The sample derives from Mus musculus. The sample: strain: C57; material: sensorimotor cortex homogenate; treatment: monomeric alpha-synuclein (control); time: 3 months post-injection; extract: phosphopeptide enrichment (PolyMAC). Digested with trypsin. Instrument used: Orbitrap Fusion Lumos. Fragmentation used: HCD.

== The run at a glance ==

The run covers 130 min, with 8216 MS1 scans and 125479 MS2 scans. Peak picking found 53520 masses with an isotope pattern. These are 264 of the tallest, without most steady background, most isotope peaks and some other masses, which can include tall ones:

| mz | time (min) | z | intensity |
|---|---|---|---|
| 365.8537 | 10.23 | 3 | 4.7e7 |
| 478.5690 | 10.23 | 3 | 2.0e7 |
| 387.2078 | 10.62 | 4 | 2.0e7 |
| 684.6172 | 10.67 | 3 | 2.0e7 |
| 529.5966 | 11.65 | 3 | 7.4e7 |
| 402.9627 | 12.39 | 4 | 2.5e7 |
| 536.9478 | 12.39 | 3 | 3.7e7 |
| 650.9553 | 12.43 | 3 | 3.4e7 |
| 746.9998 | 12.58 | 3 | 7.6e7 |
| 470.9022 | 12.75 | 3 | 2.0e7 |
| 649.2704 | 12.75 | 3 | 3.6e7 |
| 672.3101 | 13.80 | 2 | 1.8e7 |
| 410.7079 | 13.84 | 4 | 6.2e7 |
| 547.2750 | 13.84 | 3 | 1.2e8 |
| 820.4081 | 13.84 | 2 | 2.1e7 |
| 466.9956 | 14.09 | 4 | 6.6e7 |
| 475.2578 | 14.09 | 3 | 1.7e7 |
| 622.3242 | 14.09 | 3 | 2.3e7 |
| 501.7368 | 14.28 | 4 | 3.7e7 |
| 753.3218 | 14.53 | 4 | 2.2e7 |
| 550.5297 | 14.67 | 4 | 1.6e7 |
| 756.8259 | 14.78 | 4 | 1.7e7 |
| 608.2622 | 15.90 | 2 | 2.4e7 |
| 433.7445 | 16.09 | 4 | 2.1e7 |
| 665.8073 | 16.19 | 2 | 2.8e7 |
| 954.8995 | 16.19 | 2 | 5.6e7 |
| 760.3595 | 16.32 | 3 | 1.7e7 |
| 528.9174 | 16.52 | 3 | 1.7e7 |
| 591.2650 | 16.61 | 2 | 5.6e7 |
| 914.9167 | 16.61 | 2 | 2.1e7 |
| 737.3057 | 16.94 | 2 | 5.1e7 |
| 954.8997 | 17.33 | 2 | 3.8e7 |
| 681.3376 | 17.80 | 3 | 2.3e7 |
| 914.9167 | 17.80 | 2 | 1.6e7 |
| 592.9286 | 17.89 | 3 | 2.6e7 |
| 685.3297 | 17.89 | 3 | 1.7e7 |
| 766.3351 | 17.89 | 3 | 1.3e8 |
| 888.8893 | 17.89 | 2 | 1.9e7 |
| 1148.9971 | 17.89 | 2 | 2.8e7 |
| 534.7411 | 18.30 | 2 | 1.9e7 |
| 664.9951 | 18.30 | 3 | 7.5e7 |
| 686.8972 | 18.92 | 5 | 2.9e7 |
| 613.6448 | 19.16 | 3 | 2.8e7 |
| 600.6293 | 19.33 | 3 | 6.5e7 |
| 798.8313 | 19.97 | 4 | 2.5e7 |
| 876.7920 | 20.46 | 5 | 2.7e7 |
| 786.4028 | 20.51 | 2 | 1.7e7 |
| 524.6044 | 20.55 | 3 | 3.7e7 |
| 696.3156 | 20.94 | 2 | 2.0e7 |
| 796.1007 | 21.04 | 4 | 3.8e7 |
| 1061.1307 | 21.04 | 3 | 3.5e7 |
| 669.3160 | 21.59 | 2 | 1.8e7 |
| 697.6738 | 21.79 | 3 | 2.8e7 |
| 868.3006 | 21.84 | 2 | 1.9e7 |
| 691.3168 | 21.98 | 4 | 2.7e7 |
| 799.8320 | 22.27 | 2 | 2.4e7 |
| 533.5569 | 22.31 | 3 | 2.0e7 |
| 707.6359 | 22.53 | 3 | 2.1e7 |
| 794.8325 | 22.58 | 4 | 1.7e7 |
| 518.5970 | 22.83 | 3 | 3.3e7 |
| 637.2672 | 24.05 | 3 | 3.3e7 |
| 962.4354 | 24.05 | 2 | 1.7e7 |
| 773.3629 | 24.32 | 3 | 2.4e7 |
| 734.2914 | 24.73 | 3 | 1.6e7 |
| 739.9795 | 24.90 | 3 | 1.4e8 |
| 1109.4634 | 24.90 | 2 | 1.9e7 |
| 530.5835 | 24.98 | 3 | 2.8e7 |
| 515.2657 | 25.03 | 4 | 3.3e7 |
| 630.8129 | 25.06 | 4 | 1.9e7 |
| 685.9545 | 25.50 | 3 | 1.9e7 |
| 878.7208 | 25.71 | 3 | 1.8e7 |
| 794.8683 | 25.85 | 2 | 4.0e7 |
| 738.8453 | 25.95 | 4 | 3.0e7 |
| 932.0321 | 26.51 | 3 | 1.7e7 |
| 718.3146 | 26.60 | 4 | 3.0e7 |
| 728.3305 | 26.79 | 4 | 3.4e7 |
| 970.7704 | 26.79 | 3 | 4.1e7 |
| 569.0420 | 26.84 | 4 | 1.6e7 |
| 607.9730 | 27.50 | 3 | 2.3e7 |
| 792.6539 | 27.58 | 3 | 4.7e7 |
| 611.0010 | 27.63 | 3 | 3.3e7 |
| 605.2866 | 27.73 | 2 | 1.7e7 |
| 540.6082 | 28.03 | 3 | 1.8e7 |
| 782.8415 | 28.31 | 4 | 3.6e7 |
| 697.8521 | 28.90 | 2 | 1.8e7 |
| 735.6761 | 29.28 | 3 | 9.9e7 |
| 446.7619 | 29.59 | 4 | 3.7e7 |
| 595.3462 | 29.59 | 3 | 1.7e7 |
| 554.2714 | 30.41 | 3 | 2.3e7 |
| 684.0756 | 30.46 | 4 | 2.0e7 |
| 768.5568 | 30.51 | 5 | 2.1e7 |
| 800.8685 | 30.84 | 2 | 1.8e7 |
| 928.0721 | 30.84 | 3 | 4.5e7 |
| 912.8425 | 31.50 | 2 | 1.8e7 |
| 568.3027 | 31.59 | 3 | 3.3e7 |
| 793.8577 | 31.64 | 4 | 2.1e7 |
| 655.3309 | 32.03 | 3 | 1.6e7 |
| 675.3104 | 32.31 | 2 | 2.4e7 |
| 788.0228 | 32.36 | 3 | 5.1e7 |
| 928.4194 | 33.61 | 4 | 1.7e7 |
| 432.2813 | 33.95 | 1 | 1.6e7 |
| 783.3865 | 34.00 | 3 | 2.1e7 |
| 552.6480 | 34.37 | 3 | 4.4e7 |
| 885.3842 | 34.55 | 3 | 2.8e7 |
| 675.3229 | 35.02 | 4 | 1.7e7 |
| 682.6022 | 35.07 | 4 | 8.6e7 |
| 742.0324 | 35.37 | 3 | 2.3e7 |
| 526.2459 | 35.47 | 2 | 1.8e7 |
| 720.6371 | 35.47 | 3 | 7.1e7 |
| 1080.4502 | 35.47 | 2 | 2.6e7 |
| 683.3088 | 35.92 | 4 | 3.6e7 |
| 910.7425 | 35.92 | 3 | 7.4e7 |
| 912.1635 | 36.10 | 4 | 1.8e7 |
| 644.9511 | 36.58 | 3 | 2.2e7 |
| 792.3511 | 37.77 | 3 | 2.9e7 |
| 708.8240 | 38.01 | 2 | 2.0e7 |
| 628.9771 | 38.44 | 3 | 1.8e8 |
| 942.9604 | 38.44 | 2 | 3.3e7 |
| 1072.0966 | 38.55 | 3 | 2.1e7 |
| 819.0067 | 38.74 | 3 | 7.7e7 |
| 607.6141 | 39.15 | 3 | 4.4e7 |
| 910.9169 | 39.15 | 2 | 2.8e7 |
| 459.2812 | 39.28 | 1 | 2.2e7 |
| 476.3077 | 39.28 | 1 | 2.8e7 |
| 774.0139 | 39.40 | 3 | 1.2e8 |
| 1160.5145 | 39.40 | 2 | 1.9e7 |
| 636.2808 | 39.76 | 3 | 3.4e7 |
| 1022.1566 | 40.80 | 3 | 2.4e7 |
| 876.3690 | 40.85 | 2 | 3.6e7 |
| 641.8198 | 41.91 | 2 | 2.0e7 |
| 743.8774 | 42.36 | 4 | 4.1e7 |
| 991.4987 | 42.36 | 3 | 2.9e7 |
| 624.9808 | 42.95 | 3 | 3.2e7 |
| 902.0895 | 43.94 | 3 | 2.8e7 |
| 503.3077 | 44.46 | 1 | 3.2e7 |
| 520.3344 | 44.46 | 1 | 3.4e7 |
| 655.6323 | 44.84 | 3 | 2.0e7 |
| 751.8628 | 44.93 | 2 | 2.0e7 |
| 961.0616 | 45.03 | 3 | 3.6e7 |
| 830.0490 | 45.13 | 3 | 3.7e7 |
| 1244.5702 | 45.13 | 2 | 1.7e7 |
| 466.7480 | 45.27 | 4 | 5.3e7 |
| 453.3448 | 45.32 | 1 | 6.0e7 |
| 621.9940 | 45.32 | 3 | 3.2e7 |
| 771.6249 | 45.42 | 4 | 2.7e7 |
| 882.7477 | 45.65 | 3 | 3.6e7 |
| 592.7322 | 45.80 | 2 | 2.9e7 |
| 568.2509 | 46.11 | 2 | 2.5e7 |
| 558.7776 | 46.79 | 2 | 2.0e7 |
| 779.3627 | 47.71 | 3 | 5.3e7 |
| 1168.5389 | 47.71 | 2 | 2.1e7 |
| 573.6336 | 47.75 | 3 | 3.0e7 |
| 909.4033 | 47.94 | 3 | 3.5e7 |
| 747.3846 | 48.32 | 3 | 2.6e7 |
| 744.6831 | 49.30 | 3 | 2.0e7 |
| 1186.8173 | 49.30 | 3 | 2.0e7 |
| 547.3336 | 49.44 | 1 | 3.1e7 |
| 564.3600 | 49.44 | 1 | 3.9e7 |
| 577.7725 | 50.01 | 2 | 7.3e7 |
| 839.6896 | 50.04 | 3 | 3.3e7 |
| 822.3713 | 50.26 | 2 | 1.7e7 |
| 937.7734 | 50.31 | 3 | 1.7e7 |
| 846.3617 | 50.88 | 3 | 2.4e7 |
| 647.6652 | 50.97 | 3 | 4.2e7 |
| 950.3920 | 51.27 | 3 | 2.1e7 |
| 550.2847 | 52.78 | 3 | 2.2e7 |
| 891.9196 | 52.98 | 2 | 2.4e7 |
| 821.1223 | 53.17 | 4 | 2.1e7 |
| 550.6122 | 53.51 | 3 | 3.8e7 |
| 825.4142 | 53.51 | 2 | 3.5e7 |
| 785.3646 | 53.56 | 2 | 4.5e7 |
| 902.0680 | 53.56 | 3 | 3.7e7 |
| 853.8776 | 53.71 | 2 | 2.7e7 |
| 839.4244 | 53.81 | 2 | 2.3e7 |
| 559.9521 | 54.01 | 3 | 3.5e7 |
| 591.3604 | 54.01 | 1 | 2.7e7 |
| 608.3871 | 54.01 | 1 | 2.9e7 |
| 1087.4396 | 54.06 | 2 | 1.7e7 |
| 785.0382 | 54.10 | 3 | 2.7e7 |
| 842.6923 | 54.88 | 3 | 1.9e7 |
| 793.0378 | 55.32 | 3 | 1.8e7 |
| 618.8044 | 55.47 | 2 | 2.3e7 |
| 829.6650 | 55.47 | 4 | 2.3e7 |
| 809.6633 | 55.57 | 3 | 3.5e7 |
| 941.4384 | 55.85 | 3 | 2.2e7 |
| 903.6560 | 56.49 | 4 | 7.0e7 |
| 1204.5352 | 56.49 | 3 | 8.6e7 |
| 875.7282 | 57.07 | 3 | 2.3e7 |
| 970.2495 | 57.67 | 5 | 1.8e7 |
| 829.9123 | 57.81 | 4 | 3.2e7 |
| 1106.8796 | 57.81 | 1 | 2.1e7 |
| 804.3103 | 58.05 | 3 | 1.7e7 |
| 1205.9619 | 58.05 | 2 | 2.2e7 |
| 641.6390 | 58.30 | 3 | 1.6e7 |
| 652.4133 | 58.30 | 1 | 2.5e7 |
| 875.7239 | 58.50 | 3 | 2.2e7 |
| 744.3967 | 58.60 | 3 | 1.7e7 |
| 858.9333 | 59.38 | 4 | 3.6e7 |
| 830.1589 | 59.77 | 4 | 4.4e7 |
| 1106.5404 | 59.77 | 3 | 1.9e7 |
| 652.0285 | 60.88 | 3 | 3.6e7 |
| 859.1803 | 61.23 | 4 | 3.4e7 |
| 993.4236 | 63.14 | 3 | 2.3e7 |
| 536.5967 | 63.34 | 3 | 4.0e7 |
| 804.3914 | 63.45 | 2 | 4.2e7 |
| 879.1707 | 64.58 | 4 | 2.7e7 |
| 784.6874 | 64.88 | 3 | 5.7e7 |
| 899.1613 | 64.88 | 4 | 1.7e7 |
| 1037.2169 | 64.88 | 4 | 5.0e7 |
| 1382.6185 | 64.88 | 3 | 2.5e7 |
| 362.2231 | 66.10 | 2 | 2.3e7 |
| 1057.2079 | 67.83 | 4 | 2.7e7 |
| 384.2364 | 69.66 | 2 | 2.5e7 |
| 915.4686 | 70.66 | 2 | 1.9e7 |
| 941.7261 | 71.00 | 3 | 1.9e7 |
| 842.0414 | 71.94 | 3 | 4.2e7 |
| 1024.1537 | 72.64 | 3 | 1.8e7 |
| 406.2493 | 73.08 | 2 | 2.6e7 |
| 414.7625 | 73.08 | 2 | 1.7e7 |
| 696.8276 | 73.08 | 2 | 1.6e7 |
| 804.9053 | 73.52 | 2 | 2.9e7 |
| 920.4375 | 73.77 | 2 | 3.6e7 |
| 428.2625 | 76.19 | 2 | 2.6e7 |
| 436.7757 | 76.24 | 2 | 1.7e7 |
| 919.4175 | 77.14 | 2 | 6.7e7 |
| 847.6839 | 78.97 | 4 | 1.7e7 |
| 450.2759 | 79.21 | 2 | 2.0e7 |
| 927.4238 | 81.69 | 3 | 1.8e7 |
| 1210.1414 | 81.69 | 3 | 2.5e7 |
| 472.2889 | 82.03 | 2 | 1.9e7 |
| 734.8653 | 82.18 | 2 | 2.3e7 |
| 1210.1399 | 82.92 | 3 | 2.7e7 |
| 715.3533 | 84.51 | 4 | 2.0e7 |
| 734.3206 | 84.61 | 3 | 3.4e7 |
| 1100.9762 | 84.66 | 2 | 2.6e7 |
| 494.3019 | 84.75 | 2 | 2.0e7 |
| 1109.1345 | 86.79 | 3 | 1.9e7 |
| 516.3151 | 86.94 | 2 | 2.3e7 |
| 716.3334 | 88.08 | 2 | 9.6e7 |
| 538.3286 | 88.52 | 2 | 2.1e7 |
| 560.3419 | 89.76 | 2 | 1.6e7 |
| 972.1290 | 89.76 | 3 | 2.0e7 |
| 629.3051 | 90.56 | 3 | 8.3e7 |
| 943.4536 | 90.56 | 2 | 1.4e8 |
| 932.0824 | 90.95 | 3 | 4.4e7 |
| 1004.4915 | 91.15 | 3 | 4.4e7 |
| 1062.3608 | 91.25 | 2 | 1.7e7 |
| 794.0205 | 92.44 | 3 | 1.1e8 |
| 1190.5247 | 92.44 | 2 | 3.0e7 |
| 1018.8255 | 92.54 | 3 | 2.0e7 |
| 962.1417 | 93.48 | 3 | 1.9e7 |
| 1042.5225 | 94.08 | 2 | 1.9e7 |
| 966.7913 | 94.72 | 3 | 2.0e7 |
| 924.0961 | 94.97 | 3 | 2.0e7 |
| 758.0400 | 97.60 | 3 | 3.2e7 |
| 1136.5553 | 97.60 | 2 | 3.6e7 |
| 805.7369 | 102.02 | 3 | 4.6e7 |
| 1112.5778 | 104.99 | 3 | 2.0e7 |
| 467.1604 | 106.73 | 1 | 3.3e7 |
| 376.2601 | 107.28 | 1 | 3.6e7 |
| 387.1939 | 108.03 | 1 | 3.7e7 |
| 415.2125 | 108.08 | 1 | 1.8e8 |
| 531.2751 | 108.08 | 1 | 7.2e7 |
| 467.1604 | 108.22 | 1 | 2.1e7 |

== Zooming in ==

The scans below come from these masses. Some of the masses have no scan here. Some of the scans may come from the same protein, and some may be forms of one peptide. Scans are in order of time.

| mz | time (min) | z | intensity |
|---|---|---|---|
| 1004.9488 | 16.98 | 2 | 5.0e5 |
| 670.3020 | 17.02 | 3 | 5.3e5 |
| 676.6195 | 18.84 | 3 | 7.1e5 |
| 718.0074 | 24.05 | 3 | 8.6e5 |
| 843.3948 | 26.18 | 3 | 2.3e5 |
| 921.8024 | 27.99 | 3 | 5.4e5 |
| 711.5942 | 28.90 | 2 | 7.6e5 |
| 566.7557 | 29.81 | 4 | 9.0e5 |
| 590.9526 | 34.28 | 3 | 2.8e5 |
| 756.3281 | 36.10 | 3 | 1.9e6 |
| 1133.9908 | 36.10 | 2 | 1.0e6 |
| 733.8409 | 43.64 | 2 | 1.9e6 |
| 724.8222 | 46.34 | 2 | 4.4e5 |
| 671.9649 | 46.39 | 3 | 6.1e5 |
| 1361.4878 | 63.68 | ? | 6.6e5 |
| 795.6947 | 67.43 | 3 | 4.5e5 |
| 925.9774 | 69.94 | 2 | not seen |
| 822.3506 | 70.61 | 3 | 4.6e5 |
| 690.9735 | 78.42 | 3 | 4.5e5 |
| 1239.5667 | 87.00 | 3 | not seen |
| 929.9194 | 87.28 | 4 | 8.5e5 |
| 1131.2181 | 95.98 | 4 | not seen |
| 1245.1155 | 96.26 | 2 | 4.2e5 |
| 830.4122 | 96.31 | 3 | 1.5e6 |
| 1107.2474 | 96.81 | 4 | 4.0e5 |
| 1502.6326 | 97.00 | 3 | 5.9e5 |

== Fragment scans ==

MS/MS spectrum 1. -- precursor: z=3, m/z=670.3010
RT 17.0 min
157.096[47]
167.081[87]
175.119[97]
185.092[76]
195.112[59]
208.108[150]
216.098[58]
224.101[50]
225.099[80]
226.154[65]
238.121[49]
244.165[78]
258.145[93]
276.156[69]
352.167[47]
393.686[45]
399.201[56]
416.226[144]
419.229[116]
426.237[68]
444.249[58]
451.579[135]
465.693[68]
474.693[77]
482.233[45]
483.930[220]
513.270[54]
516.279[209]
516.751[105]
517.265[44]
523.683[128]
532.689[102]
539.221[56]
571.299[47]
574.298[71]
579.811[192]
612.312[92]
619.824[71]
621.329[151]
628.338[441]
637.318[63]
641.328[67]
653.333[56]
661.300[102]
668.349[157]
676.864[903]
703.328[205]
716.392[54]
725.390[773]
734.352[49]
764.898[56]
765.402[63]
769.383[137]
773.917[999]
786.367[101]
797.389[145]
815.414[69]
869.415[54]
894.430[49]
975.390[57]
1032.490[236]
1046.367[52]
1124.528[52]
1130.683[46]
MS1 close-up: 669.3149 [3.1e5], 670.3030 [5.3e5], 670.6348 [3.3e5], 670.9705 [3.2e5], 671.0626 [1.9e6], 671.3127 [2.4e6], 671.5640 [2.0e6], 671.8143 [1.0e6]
Likeliest peptide: TPVQSQQPSATT[Phospho]PSGADEK
How sure: very likely
Not ruled out: none close
From: 26S proteasome non-ATPase regulatory subunit 2 (Psmd2, Q8VDM4)
Assigned peaks:
703.328,y7
769.383,b7
786.367,y8-H3PO4
258.145,y2-H2O
276.156,y2
426.237,b4
641.328,b6
513.270,b5
352.167,y7++
393.686,y8-H3PO4++

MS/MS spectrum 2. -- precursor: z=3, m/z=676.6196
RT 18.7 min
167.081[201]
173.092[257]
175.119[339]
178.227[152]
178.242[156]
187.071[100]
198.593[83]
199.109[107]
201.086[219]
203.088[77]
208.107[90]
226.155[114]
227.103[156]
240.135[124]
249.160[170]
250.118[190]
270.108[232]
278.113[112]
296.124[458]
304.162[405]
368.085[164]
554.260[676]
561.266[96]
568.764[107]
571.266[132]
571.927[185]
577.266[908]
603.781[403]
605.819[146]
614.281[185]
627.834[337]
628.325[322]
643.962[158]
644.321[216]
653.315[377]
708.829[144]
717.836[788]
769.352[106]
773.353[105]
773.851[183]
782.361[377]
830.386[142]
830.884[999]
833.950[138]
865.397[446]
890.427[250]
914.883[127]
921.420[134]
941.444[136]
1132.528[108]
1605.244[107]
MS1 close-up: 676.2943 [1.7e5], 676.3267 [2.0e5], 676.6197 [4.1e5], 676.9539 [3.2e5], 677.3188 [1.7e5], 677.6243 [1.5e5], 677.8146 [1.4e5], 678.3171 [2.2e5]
Likeliest peptide: AES[Phospho]PEEVAC[Carbamidomethyl]RKEEEER
How sure: near certain
Not ruled out: none close
From: E3 ubiquitin-protein ligase HUWE1 (Huwe1, Q7TMY8)
Assigned peaks:
830.884,y13++
717.836,y11++
554.260,y13+++
865.397,y14-H3PO4++
304.162,y2
603.781,y9++
782.361,y12++
653.315,y10++
175.119,y1
173.092,a2
270.108,b3-H3PO4
201.086,b2
773.851,y12-NH3++
368.085,b3
643.962,prec-H3PO4+++
227.103,int PE
708.829,y11-H2O++
199.109,int PE-CO
773.353,y12-H2O++

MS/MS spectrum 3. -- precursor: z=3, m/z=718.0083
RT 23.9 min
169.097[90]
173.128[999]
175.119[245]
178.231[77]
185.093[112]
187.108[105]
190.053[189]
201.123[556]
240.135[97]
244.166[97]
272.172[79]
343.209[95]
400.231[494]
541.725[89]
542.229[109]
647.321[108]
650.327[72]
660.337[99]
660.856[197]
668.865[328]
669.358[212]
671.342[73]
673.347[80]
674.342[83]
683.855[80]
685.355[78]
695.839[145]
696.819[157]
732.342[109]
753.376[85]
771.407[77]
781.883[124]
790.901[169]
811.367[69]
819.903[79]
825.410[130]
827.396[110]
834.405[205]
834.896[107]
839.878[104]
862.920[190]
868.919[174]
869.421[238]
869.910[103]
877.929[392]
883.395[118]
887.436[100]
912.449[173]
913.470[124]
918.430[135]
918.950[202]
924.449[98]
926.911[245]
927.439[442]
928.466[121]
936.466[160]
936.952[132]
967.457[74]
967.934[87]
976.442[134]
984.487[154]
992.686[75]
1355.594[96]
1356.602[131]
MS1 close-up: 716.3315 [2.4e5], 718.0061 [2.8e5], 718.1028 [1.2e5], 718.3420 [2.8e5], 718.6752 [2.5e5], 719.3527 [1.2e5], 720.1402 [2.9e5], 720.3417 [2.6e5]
Likeliest peptide: TVVSSGSAAGEGEVRPST[Phospho]PQR
How sure: toss-up
Not ruled out: TVVSSGSAAGEGEVRPS[Phospho]TPQR (long shot); TVVSSGS[Phospho]AAGEGEVRPSTPQR (long shot)
The fragments leave the site open.
From: XK-related protein 4 (Xkr4, Q5GH67)
Assigned peaks (top candidate):
173.128,a2
201.123,b2
400.231,y3
877.929,y18-H3PO4++
175.119,y1
926.911,y18++
834.405,y17-H3PO4++
696.819,y12++
976.442,y19++
883.395,y17++
185.093,int PS
732.342,y13++
187.108,int VS
839.878,y16++
169.097,int VS-H2O
967.934,y19-NH3++
671.342,b8-H2O
811.367,y15++

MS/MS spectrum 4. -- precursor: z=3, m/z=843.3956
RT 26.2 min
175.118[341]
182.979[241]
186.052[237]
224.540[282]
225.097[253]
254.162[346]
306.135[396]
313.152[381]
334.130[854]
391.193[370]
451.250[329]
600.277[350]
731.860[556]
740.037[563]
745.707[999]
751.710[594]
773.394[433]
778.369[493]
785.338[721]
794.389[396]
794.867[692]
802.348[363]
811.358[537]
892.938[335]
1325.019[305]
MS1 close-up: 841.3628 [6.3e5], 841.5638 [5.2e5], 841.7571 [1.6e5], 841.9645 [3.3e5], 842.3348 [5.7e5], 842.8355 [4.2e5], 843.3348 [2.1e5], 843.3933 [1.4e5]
Likeliest peptide: none found

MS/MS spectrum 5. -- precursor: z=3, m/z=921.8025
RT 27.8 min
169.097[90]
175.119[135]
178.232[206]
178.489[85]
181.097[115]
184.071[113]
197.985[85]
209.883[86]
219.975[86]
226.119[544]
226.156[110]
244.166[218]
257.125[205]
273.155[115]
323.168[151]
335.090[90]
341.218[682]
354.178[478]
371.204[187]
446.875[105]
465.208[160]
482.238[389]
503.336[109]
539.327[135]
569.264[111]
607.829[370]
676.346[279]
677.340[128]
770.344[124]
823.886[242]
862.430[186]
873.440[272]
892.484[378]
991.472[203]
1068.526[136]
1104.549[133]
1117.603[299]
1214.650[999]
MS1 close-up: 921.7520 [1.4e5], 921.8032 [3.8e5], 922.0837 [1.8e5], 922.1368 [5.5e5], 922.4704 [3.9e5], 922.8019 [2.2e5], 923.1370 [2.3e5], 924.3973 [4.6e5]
Likeliest peptide: GSGVAQSPQQQPQQQPPQPQQPTPPK
How sure: very likely
Not ruled out: none close
From: Phosphofurin acidic cluster sorting protein 1 (Pacs1, Q8K212)
Assigned peaks:
1214.650,y11
341.218,y3
226.119,int PQ
354.178,b5-H2O
482.238,b6-H2O
892.484,y8
607.829,y11++
1117.603,y10
676.346,int PQQQPP
244.166,y2
257.125,int QQ
1068.526,b11
539.327,y5
184.071,b3-H2O
569.264,b7-H2O
226.156,y2-H2O

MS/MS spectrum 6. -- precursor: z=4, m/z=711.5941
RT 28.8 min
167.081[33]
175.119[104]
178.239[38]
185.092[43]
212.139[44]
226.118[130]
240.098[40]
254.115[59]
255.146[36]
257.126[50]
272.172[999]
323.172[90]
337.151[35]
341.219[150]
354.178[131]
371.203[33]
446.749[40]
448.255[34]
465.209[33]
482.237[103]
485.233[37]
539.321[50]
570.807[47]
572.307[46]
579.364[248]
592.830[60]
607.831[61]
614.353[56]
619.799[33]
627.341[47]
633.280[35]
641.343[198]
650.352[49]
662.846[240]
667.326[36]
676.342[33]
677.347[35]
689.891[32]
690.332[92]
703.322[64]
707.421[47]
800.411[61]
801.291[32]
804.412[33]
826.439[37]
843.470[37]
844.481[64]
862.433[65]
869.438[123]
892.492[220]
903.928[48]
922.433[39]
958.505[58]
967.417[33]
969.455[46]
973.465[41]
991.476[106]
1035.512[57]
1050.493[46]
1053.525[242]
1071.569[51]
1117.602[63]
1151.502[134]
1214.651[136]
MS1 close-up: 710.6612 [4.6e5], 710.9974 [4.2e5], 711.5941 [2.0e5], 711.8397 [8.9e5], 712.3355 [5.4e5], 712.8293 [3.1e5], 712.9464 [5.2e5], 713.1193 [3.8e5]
Relative to scan 5, the neutral mass is about 79.96 Da heavier. The peaks in common include that scan's y3, y5, y8, y10, y11 and y11++.
Likeliest peptide: GS[Phospho]GVAQSPQQQPQQQPPQPQQPTPPK
How sure: toss-up
Not ruled out: GSGVAQS[Phospho]PQQQPQQQPPQPQQPTPPK (long shot)
The fragments leave the site open.
From: Phosphofurin acidic cluster sorting protein 1 (Pacs1, Q8K212)
Assigned peaks (top candidate):
892.492,y8
341.219,y3
1214.651,y11
354.178,b5-H3PO4
482.237,b6-H3PO4
323.172,int QPP
1117.602,y10
607.831,y11++
539.321,y5
650.352,y6-NH3
1050.493,b11-H3PO4
446.749,y8++
922.433,b10-H3PO4
676.342,int PQQQPP

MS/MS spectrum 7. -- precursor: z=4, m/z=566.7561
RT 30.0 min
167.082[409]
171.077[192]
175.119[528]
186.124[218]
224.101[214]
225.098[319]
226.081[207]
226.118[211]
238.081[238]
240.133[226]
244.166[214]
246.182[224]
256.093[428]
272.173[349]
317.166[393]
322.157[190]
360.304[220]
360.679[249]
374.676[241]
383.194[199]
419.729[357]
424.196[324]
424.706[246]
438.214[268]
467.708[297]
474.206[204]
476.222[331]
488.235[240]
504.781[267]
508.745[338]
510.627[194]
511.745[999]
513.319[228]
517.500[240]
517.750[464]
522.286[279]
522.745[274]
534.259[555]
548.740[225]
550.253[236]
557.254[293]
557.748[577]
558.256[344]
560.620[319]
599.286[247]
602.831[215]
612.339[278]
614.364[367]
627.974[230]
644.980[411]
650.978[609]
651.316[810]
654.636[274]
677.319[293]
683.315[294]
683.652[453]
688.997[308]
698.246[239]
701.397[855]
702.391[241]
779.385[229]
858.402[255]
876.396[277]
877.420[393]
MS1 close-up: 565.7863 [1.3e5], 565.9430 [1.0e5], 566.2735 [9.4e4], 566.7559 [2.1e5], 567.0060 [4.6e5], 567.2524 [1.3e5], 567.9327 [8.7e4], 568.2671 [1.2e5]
Likeliest peptide: TNSSDSERS[Phospho]PDLGHSTQIPR
How sure: long shot
Not ruled out: T[Phospho]NSSDSERSPDLGHSTQIPR (long shot); TNS[Phospho]SDSERSPDLGHSTQIPR (long shot); TNSS[Phospho]DSERSPDLGHSTQIPR (long shot)
The fragments leave the site open.
From: Phosphofurin acidic cluster sorting protein 1 (Pacs1, Q8K212)
Assigned peaks (top candidate):
701.397,y6
175.119,y1
683.652,y18+++
614.364,y5
419.729,y7++
272.173,y2
558.256,y14+++
654.636,y17+++
504.781,y9++
513.319,y4

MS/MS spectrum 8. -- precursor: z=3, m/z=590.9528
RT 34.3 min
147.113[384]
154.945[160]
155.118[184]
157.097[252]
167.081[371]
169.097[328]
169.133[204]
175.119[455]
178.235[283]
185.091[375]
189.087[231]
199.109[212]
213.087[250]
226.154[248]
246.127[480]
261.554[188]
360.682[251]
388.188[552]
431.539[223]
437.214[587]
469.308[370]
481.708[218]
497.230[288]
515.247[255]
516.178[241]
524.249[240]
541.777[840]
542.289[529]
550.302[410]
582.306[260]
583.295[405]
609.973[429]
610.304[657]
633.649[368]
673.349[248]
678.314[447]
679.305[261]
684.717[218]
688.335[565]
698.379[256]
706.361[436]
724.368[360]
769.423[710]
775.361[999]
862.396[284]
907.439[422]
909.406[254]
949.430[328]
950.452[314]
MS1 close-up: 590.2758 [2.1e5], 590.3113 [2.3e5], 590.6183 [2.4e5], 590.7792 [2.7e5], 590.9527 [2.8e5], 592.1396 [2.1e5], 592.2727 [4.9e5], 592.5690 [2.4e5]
Likeliest peptide: LDHALSSPSSPC[Carbamidomethyl]EEIK as its M+1 isotope
How sure: very likely
Not ruled out: none close
From: Phytanoyl-CoA hydroxylase-interacting protein-like (Phyhipl, Q8BGT8)
Assigned peaks:
775.361,y6
437.214,b4
388.188,y6++
678.314,y5
706.361,b7-H2O
550.302,b5
147.113,y1
724.368,b7
949.430,y8
862.396,y7
516.178,int PC[Carbamidomethyl]EE

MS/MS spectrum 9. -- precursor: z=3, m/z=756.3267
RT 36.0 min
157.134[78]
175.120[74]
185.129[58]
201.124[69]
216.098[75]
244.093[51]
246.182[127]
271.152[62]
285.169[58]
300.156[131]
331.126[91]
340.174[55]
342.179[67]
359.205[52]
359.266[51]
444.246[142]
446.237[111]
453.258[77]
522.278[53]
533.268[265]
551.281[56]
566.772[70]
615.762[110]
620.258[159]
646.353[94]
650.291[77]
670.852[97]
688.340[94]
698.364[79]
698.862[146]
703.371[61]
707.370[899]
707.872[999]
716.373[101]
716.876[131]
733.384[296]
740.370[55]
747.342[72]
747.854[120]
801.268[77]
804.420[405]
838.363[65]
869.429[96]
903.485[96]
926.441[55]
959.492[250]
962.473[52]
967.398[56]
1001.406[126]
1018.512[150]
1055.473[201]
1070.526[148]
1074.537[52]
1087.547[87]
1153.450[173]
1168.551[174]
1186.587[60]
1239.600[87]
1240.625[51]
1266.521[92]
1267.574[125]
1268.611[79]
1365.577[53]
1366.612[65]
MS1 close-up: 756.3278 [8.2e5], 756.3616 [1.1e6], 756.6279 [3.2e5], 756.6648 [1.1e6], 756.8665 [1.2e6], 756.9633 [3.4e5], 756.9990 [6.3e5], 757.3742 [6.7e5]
Likeliest peptide: RQS[Phospho]S[Phospho]VTSQSQDVASLSSPSR
How sure: very likely
Not ruled out: none close
From: Calcium-transporting ATPase (Atp2b2, S4R1C4)
Assigned peaks:
804.420,y8
733.384,y7
533.268,y5
620.258,b5-H3PO4
1018.512,y10
446.237,y4
903.485,y9
646.353,y6
1266.521,b11-H3PO4
331.126,int SQD
801.268,b6-H2O
175.120,y1
342.179,y3-NH3
285.169,b2
1365.577,b12-H3PO4
359.205,y3
Another precursor seems to contribute: GDGPVQGTIHFEQK (2+, m/z 756.88): y4 551.281, y5 688.340, y8 959.492, b10 962.473, y9 1087.547

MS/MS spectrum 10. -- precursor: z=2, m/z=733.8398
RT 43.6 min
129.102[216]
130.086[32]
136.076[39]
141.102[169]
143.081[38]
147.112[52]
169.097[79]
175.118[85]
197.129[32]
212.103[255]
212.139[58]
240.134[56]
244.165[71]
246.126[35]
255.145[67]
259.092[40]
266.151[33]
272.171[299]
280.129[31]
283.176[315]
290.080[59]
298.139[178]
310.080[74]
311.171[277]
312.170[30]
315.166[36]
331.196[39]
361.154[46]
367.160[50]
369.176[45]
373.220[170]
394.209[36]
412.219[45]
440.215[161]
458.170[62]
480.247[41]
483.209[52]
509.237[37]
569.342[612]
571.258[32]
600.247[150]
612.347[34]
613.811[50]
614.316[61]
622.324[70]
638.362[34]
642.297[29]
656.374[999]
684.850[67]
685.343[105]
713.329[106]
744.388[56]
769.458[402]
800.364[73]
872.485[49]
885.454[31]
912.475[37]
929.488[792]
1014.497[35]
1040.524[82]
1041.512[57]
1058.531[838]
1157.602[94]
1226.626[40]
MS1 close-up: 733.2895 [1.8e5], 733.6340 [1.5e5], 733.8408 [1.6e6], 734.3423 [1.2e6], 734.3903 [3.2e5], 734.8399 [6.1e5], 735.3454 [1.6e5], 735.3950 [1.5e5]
Likeliest peptide: AAS[Phospho]VEC[Carbamidomethyl]ISPVTPR
How sure: near certain
Not ruled out: none close
From: SHC-transforming protein 3 (Shc3, Q61120)
Assigned peaks:
656.374,y6
1058.531,y9
929.488,y8
569.342,y5
769.458,y7
272.171,y2
311.171,b4-H3PO4
212.103,b3-H3PO4
373.220,y3
440.215,b5-H3PO4
600.247,b6-H3PO4
713.329,b7-H3PO4
1157.602,y10
175.118,y1
1040.524,y9-H2O
310.080,b3
800.364,b8-H3PO4
255.145,y2-NH3
684.850,prec-H3PO4++
614.316,y11-H3PO4++ isotope
290.080,int EC[Carbamidomethyl]
1041.512,y9-NH3
613.811,y11-H3PO4++
361.154,int C[Carbamidomethyl]IS
1226.626,y11-H3PO4
143.081,b2
638.362,y6-H2O
197.129,int PV

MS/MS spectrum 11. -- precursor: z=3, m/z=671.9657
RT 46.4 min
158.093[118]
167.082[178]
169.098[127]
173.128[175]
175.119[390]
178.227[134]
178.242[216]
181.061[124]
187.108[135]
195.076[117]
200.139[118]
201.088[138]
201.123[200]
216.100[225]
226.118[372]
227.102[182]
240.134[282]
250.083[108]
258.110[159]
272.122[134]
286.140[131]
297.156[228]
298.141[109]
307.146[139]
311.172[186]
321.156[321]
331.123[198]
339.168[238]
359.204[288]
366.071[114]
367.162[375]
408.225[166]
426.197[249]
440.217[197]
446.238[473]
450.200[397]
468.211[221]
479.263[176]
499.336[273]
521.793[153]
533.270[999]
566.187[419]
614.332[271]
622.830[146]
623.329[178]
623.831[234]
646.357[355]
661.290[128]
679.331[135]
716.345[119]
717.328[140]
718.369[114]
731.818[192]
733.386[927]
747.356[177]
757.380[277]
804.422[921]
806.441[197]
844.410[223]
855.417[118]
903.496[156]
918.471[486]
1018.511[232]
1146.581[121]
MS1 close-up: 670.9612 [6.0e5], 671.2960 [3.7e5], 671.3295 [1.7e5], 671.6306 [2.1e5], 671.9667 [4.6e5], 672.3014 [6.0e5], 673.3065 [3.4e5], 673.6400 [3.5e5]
Compared with scan 9, the neutral mass is about 253.08 Da lighter. Shared peaks include that scan's y3, y4, y5, y6, y7, y8, y9 and y10.
Likeliest peptide: [Gln->pyro-Glu]-QS[Phospho]SVTSQSQDVASLSSPSR
How sure: likely
Not ruled out: [Gln->pyro-Glu]-QSS[Phospho]VTSQSQDVASLSSPSR (long shot)
The fragments leave the site open.
From: Calcium-transporting ATPase (Atp2b2, S4R1C4)
Assigned peaks (top candidate):
533.270,y5
733.386,y7
804.422,y8
446.238,y4
566.187,b5
175.119,y1
367.162,b4-H3PO4
646.357,y6
359.204,y3
1018.511,y10
216.100,int SQ
468.211,b5-H3PO4
201.123,int VT
331.123,int SQD
173.128,int VT-CO
903.496,y9
187.108,int SV
272.122,int SSP
286.140,int DVA
169.098,int SV-H2O
181.061,b2-H3PO4
1146.581,y11
158.093,y1-NH3
366.071,b3

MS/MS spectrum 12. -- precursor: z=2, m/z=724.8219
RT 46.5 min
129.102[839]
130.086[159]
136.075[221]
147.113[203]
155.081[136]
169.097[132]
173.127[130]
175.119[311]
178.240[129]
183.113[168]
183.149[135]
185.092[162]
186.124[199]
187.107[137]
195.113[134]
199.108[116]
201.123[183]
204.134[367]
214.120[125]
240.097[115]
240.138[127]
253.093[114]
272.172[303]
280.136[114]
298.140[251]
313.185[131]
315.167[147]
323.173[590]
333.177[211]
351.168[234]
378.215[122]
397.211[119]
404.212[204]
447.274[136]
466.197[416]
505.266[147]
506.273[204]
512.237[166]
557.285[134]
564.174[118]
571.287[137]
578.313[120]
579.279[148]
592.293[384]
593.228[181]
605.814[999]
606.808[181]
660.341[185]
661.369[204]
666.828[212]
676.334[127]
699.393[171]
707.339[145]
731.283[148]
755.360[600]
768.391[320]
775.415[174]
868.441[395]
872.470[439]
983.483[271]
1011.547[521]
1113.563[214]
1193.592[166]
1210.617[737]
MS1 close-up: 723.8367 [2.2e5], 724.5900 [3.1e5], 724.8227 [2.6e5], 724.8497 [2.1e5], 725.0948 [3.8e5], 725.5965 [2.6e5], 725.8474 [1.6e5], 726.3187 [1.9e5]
Likeliest peptide: QGS[Phospho]LDIYSTAEGK
How sure: near certain
Not ruled out: none close
From: SHC-transforming protein 3 (Shc3, Q61120)
Assigned peaks:
129.102,y1-H2O
755.360,y7
868.441,y8
592.293,y6
204.134,y2
983.483,y9
136.075,immonium Y
333.177,y3
404.212,y4
147.113,y1
186.124,y2-H2O
130.086,y1-NH3
315.167,y3-H2O
505.266,y5
187.107,y2-NH3
564.174,b5-NH3

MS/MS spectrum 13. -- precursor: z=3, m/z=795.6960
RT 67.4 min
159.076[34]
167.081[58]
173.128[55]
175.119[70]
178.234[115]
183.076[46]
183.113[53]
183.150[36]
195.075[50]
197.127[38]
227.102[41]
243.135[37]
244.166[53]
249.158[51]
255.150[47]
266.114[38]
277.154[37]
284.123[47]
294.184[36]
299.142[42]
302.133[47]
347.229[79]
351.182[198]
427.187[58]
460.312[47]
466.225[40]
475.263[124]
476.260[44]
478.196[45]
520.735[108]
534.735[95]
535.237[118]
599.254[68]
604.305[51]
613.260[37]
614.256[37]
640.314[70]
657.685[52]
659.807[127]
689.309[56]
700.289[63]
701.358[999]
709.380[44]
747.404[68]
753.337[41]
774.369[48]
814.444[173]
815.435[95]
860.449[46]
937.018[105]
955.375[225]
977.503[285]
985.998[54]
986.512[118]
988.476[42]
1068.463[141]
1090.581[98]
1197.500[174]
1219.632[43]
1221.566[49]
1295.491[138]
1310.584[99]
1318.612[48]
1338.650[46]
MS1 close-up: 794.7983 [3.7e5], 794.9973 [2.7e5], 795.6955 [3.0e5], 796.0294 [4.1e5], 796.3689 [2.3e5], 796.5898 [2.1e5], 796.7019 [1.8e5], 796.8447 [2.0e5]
Likeliest peptide: HSSATESADS[Phospho]IEIYIPEAQTR
How sure: very likely
Not ruled out: HSSATES[Phospho]ADSIEIYIPEAQTR (long shot)
The fragments leave the site open.
From: Disks large-associated protein 3 (Dlgap3, Q6PFD5)
Assigned peaks (top candidate):
701.358,y6
977.503,y8
955.375,b10-H3PO4
351.182,y6++
1197.500,b12-H3PO4
814.444,y7
1068.463,b11-H3PO4
1295.491,b12
475.263,y4
535.237,b11-H3PO4++ isotope
1310.584,b13-H3PO4
1090.581,y9
534.735,b11-H3PO4++
175.119,y1
599.254,b12-H3PO4++
700.289,b7
249.158,int IY-CO
604.305,y5
302.133,int ATE
284.123,int ATE-H2O
478.196,b10-H3PO4++
1219.632,y10
988.476,y18-H3PO4++
227.102,int PE
277.154,int IY
613.260,b6
243.135,int IE
159.076,int SA

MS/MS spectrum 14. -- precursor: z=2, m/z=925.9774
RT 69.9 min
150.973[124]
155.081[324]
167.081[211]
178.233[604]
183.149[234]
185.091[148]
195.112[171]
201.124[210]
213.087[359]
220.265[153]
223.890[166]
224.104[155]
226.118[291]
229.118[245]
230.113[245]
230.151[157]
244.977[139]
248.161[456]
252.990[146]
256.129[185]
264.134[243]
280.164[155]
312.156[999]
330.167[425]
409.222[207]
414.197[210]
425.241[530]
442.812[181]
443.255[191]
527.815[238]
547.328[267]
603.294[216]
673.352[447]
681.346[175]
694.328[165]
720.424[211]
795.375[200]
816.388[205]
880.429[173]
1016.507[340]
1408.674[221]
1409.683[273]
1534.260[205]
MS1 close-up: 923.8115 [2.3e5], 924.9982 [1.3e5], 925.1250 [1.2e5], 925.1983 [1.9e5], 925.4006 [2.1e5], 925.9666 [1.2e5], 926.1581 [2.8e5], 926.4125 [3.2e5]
Likeliest peptide: [Formyl]-SITIANQTNC[Carbamidomethyl]PLYVTK
How sure: toss-up
Not ruled out: none close
From: Dihydropyrimidinase-related protein 2 (Dpysl2, O08553), if the peptide is right
Assigned peaks:
312.156,b3-H2O
425.241,b4-H2O
248.161,y2
330.167,b3
1409.683,y12 isotope
229.118,b2
1408.674,y12
603.294,y10-H2O++
720.424,y6
201.124,a2
443.255,b4
230.151,y2-H2O

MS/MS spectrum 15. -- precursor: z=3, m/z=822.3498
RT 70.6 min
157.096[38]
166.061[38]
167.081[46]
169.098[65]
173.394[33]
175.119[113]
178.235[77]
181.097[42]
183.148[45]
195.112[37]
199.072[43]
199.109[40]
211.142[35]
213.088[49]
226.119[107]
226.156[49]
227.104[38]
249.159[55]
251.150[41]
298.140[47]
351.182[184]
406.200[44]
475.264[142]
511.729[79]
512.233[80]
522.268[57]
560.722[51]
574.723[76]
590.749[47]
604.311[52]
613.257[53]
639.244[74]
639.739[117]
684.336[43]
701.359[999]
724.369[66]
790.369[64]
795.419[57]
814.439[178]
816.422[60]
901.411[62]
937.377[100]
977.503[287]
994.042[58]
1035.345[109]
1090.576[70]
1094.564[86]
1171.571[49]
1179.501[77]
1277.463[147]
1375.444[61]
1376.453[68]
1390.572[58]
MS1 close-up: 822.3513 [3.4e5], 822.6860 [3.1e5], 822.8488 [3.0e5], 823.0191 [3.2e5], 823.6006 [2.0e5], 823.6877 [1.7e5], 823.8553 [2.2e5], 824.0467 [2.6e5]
Against scan 13, the neutral mass is about 79.96 Da heavier. The peaks in common include scan 13's y1, y4, y5, y6, y6++, y7, y8 and y9. Moved by the same mass: scan 13's b12 to 1375.444.
Likeliest peptide: HSSATES[Phospho]ADS[Phospho]IEIYIPEAQTR
How sure: likely
Not ruled out: HS[Phospho]SATESADS[Phospho]IEIYIPEAQTR (long shot)
The fragments leave the site open.
From: Disks large-associated protein 3 (Dlgap3, Q6PFD5), if the peptide is right
Assigned peaks (top candidate):
701.359,y6
977.503,y8
351.182,y6++
814.439,y7
1277.463,b12-H3PO4
475.264,y4
175.119,y1
1035.345,b10-H3PO4
574.723,b11-H3PO4++
639.244,b12-H3PO4++
1090.576,y9
1376.453,b12 isotope
1375.444,b12
613.257,b6
604.311,y5
298.140,int PEA
183.148,int IP-CO
406.200,int EIY
684.336,y6-NH3
199.109,int PE-CO
227.104,int PE
211.142,int IP

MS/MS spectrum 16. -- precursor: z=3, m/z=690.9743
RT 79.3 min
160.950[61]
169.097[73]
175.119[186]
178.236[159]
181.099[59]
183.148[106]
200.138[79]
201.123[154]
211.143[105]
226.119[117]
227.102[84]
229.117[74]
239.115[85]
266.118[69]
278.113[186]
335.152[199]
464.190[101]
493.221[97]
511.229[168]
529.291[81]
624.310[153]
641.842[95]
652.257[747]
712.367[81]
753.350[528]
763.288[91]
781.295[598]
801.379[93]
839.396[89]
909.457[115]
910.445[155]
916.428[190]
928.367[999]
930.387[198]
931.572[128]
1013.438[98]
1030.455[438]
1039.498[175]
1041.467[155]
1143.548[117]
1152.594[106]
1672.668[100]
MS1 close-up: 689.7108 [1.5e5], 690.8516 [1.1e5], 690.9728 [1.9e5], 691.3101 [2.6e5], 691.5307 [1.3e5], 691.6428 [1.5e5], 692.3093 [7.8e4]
Likeliest peptide: THNSALEYNIFEGMEC[Carbamidomethyl]R
How sure: near certain
Not ruled out: none close
From: Dihydropyrimidinase-related protein 2 (Dpysl2, O08553)
Assigned peaks:
928.367,y7
652.257,y5
781.295,y6
753.350,b7
1030.455,b9
335.152,y2
916.428,b8
175.119,y1
278.113,int YN
511.229,b5
1041.467,y8
624.310,b6
1143.548,b10
464.190,y3
1013.438,b9-NH3
493.221,b5-H2O
763.288,y6-H2O
239.115,b2

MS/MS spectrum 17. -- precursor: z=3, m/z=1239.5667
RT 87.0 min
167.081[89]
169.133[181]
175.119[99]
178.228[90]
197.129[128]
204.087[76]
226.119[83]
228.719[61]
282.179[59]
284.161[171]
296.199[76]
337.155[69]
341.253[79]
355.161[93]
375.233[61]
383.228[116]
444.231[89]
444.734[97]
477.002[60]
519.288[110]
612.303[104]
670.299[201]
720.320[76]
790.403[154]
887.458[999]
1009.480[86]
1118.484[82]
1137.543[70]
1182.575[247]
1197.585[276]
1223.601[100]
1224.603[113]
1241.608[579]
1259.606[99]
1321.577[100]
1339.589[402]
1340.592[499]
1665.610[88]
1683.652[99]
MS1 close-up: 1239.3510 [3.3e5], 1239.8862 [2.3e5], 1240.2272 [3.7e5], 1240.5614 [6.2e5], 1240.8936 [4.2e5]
Likeliest peptide: VGLVEDS[Phospho]PSTAGDGDDSPVVSLTVPSTS[Phospho]PPSSSGLSR
How sure: long shot
Not ruled out: VGLVEDSPSTAGDGDDS[Phospho]PVVSLTVPSTS[Phospho]PPSSSGLSR (long shot)
The fragments leave the site open.
From: Phosphofurin acidic cluster sorting protein 1 (Pacs1, Q8K212), if the peptide is right
Assigned peaks (top candidate):
887.458,y9
1241.608,y13-H3PO4
1340.592,y13 isotope
1339.589,y13
670.299,y13++
169.133,int PV-CO
284.161,int SPV
790.403,y8
197.129,int PV
383.228,int SPVV
519.288,y5
1321.577,y13-H2O
175.119,y1
444.734,y9++ isotope
444.231,y9++
1118.484,b11-H2O
296.199,int PVV
375.233,y3

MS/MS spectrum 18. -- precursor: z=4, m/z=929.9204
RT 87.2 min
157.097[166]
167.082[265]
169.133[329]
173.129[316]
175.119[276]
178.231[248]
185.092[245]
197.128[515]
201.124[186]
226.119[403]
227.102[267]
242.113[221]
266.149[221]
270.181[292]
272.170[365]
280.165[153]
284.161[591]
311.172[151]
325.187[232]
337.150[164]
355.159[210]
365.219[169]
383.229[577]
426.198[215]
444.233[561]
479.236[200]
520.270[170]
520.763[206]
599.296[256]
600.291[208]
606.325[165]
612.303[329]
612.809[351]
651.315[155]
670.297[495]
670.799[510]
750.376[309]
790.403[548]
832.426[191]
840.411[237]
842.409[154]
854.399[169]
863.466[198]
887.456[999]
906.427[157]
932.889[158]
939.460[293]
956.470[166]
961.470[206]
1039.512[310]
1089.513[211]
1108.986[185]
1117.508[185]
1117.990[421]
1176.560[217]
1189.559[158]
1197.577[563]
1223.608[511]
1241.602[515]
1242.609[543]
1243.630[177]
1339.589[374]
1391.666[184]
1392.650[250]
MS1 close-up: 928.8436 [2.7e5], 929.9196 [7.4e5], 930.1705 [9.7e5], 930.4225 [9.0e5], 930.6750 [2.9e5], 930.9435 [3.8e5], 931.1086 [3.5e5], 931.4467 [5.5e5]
Likeliest peptide: VGLVEDS[Phospho]PSTAGDGDDSPVVSLTVPSTS[Phospho]PPSSSGLSR
How sure: long shot
Not ruled out: VGLVEDSPSTAGDGDDS[Phospho]PVVSLTVPSTS[Phospho]PPSSSGLSR (long shot); VGLVEDSPS[Phospho]TAGDGDDSPVVSLTVPSTS[Phospho]PPSSSGLSR (long shot); VGLVEDSPSTAGDGDDSPVVS[Phospho]LTVPSTS[Phospho]PPSSSGLSR (long shot)
The fragments leave the site open.
From: Phosphofurin acidic cluster sorting protein 1 (Pacs1, Q8K212), if the peptide is right
Assigned peaks (top candidate):
887.456,y9
284.161,int SPV
383.229,int SPVV
444.233,y9++
790.403,y8
1242.609,y13-H3PO4 isotope
1241.602,y13-H3PO4
670.799,y13++ isotope
670.297,y13++
1339.589,y13
270.181,b3
175.119,y1
266.149,int SPV-H2O
1176.560,y23++
956.470,y10-H3PO4
157.097,b2
606.325,y6

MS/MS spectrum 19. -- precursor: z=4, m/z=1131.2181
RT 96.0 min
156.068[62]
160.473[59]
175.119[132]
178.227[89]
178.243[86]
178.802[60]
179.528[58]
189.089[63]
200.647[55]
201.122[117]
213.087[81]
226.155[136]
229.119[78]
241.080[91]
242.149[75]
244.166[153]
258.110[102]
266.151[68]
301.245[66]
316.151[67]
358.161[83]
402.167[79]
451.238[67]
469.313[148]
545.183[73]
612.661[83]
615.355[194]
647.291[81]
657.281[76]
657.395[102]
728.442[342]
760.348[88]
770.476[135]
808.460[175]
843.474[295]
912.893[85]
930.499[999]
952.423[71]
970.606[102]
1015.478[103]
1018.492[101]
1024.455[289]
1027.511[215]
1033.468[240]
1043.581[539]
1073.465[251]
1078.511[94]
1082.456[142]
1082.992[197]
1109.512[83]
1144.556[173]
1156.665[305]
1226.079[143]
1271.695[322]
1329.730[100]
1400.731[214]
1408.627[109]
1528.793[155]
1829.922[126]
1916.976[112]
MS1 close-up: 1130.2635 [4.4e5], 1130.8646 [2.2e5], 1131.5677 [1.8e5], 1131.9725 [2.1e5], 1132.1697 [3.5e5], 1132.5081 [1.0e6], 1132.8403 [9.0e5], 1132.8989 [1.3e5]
Likeliest peptide: EVEEDLDELY[Phospho]DSLEM[Oxidation]Y[Phospho]NPSDSGPEMEETESILSTPKPK
How sure: long shot
Not ruled out: EVEEDLDELYDS[Phospho]LEM[Oxidation]YNPSDS[Phospho]GPEMEETESILSTPKPK (long shot); EVEEDLDELYDS[Phospho]LEM[Oxidation]YNPS[Phospho]DSGPEMEETESILSTPKPK (long shot); EVEEDLDELYDSLEM[Oxidation]YNPS[Phospho]DS[Phospho]GPEMEETESILSTPKPK (long shot)
The fragments leave the site open.
From: Phosphofurin acidic cluster sorting protein 1 (Pacs1, Q8K212), if the peptide is right
Assigned peaks (top candidate):
244.166,y2
469.313,y4
226.155,y2-H2O
770.476,y7
201.122,a2
657.395,y6
970.606,y9
1329.730,y12
358.161,b3
229.119,b2

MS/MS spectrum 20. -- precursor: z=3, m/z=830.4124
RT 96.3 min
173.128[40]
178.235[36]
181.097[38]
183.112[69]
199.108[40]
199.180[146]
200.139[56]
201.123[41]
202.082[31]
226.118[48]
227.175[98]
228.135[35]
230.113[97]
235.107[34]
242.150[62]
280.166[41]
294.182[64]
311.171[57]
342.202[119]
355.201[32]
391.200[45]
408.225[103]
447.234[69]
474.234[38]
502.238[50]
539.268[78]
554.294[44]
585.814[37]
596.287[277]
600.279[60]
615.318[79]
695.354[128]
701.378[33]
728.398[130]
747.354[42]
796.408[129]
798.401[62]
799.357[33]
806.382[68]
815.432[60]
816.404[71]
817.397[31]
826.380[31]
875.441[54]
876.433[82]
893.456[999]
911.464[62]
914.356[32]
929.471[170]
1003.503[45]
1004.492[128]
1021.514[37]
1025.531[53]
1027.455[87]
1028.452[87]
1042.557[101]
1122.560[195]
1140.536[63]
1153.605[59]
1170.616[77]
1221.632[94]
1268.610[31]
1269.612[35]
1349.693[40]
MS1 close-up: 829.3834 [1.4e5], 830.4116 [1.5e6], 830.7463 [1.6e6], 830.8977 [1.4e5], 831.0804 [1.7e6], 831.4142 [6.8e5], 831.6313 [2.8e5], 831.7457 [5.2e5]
Likeliest peptide: LLDFGS[Phospho]LSNLQVTQPTVGMNFK
How sure: very likely
Not ruled out: none close
From: Small ribosomal subunit protein eS17 (Rps17, P63276)
Assigned peaks:
893.456,y8
596.287,y5
1122.560,y10
929.471,b9-H3PO4
199.180,a2
728.398,b7-H3PO4
796.408,y7
695.354,y6
1004.492,y9-NH3
342.202,b3
408.225,y3
1042.557,b10-H3PO4
227.175,b2
230.113,int TQ
1221.632,y11
1028.452,b9 isotope
1027.455,b9
876.433,y8-NH3
615.318,b6-H3PO4
539.268,y4
1170.616,b11-H3PO4
447.234,y8++
183.112,int LS-H2O
294.182,y2
1140.536,b10
242.150,int LQ
815.432,b8-H3PO4
600.279,int PTVGMN
200.139,int NL-CO
875.441,y8-H2O
1025.531,y19-H3PO4++
226.118,int QP
391.200,y3-NH3
1003.503,y9-H2O
201.123,int LS
173.128,int LS-CO
199.108,int PT
1349.693,y12
181.097,int PT-H2O
1021.514,y9
1269.612,b11 isotope
228.135,int NL
355.201,int PTVG
1268.610,b11
202.082,int SN
826.380,b7

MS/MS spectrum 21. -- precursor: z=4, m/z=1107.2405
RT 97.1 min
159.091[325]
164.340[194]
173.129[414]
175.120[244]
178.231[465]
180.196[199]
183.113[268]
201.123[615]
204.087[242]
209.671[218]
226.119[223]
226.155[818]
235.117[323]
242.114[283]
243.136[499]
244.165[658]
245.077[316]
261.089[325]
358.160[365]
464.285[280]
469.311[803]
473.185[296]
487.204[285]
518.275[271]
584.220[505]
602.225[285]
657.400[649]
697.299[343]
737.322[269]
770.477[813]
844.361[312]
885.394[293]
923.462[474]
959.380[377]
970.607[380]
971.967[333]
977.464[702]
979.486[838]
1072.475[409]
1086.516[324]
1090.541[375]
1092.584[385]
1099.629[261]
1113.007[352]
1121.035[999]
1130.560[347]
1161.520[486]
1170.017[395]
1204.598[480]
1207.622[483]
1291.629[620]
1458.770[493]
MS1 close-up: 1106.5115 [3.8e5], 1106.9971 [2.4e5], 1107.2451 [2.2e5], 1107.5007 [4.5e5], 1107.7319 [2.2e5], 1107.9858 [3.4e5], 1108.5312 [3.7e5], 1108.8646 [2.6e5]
Likeliest peptide: EVEEDLDELYDSLEMYNPSDS[Phospho]GPEMEETESILSTPKPK
How sure: toss-up
Not ruled out: EVEEDLDELYDSLEMYNPS[Phospho]DSGPEMEETESILSTPKPK (long shot)
The fragments leave the site open.
From: Phosphofurin acidic cluster sorting protein 1 (Pacs1, Q8K212)
Assigned peaks (top candidate):
1121.035,y21-H3PO4++
226.155,y2-H2O
770.477,y7
469.311,y4
244.165,y2
657.400,y6
201.123,a2
584.220,b5-H2O
243.136,int EL
1458.770,y13
1161.520,y21-NH3++
1072.475,b9
1170.017,y21++
970.607,y9
959.380,b8
358.160,b3
697.299,b6-H2O
261.089,int EM
245.077,int ED
473.185,int VEED
487.204,b4
602.225,b5
1099.629,y10

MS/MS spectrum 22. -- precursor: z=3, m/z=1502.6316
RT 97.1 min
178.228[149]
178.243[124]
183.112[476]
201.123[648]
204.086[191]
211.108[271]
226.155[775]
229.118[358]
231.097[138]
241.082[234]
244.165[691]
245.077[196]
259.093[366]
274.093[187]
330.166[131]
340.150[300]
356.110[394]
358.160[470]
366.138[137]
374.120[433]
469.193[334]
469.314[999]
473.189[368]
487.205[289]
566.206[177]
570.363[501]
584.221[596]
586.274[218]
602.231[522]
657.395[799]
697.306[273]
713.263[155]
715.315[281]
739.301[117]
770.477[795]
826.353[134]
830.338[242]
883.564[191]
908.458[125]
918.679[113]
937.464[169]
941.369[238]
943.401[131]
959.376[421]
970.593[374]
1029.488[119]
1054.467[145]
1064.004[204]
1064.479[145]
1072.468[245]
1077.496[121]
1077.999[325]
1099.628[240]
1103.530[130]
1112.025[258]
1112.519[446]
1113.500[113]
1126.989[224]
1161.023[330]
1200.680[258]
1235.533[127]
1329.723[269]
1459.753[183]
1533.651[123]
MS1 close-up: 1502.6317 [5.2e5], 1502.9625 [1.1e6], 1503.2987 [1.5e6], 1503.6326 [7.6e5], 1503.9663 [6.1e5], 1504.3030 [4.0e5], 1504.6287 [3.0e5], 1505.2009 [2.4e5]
Likeliest peptide: EVEEDLDELYDSLEMYNPS[Phospho]DS[Phospho]GPEMEETESILSTPKPK
How sure: likely
Not ruled out: EVEEDLDELYDSLEMY[Phospho]NPS[Phospho]DSGPEMEETESILSTPKPK (long shot); EVEEDLDELYDS[Phospho]LEMYNPS[Phospho]DSGPEMEETESILSTPKPK (long shot)
The fragments leave the site open.
From: Phosphofurin acidic cluster sorting protein 1 (Pacs1, Q8K212)
Assigned peaks (top candidate):
469.314,y4
657.395,y6
770.477,y7
226.155,y2-H2O
244.165,y2
201.123,a2
584.221,b5-H2O
602.231,b5
570.363,y5
358.160,b3
374.120,int EED
959.376,b8
356.110,int EED-H2O
970.593,y9
473.189,int VEED
259.093,int EE
229.118,b2
469.193,b4-H2O
1161.023,y21-H3PO4++
340.150,b3-H2O
487.205,b4
715.315,b6
697.306,b6-H2O
211.108,b2-H2O
1329.723,y12
1200.680,y11
1072.468,b9
830.338,b7
1099.628,y10
941.369,b8-H2O
241.082,int EE-H2O
245.077,int ED
883.564,y8
1054.467,b9-H2O
231.097,int ET
330.166,a3
1235.533,b10
908.458,y16++

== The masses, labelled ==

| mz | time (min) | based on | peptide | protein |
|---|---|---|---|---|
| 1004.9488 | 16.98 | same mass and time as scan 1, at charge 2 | TPVQSQQPSATT[Phospho]PSGADEK | Psmd2 |
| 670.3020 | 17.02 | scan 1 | TPVQSQQPSATT[Phospho]PSGADEK | Psmd2 |
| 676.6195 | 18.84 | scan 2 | AES[Phospho]PEEVAC[Carbamidomethyl]RKEEEER | Huwe1 |
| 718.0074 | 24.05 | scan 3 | TVVSSGSAAGEGEVRPST[Phospho]PQR (site uncertain) | Xkr4 |
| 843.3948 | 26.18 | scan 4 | no label | - |
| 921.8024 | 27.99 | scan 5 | GSGVAQSPQQQPQQQPPQPQQPTPPK | Pacs1 |
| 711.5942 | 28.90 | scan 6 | GS[Phospho]GVAQSPQQQPQQQPPQPQQPTPPK (site uncertain) | Pacs1 |
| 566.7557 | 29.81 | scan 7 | TNSSDSERS[Phospho]PDLGHSTQIPR (site uncertain) | Pacs1 |
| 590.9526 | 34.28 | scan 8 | LDHALSSPSSPC[Carbamidomethyl]EEIK as its M+1 isotope | Phyhipl |
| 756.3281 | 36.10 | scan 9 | RQS[Phospho]S[Phospho]VTSQSQDVASLSSPSR | Atp2b2 |
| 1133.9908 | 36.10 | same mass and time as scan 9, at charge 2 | RQS[Phospho]S[Phospho]VTSQSQDVASLSSPSR | Atp2b2 |
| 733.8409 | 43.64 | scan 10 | AAS[Phospho]VEC[Carbamidomethyl]ISPVTPR | Shc3 |
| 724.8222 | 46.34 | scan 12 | QGS[Phospho]LDIYSTAEGK | Shc3 |
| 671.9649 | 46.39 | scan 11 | [Gln->pyro-Glu]-QS[Phospho]SVTSQSQDVASLSSPSR (site uncertain) | Atp2b2 |
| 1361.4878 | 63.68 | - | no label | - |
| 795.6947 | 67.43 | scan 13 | HSSATESADS[Phospho]IEIYIPEAQTR (site uncertain) | Dlgap3 |
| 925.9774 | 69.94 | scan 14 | [Formyl]-SITIANQTNC[Carbamidomethyl]PLYVTK (only a guess) | Dpysl2, if the peptide is right |
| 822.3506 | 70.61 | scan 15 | HSSATES[Phospho]ADS[Phospho]IEIYIPEAQTR (uncertain) | Dlgap3, if the peptide is right |
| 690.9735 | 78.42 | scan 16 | THNSALEYNIFEGMEC[Carbamidomethyl]R | Dpysl2 |
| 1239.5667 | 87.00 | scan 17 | VGLVEDS[Phospho]PSTAGDGDDSPVVSLTVPSTS[Phospho]PPSSSGLSR (only a guess) | Pacs1, if the peptide is right |
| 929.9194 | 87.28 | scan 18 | VGLVEDS[Phospho]PSTAGDGDDSPVVSLTVPSTS[Phospho]PPSSSGLSR (only a guess) | Pacs1, if the peptide is right |
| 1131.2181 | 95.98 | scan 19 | EVEEDLDELY[Phospho]DSLEM[Oxidation]Y[Phospho]NPSDSGPEMEETESILSTPKPK (only a guess) | Pacs1, if the peptide is right |
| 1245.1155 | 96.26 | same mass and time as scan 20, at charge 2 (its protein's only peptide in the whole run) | LLDFGS[Phospho]LSNLQVTQPTVGMNFK | Rps17 (rests on one peptide) |
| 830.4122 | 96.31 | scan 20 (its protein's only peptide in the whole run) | LLDFGS[Phospho]LSNLQVTQPTVGMNFK | Rps17 (rests on one peptide) |
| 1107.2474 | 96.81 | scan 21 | EVEEDLDELYDSLEMYNPSDS[Phospho]GPEMEETESILSTPKPK (site uncertain) | Pacs1 |
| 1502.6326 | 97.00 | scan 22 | EVEEDLDELYDSLEMYNPS[Phospho]DS[Phospho]GPEMEETESILSTPKPK (site uncertain) | Pacs1 |

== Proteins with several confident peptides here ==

- Scans 5, 6, 7, 21 and 22: 3 peptides of Phosphofurin acidic cluster sorting protein 1 (Pacs1, Q8K212). These scans cover residues 22-47, 359-396 and 524-543 of its 961 residues. Scans 17, 18 and 19 may belong here too.
- Scans 9 and 11: 2 peptides of Calcium-transporting ATPase (Atp2b2, S4R1C4). These scans cover residues 1114-1133 of its 1154 residues.
- Scans 10 and 12: 2 peptides of SHC-transforming protein 3 (Shc3, Q61120). These scans cover residues 280-292 and 352-364 of its 474 residues.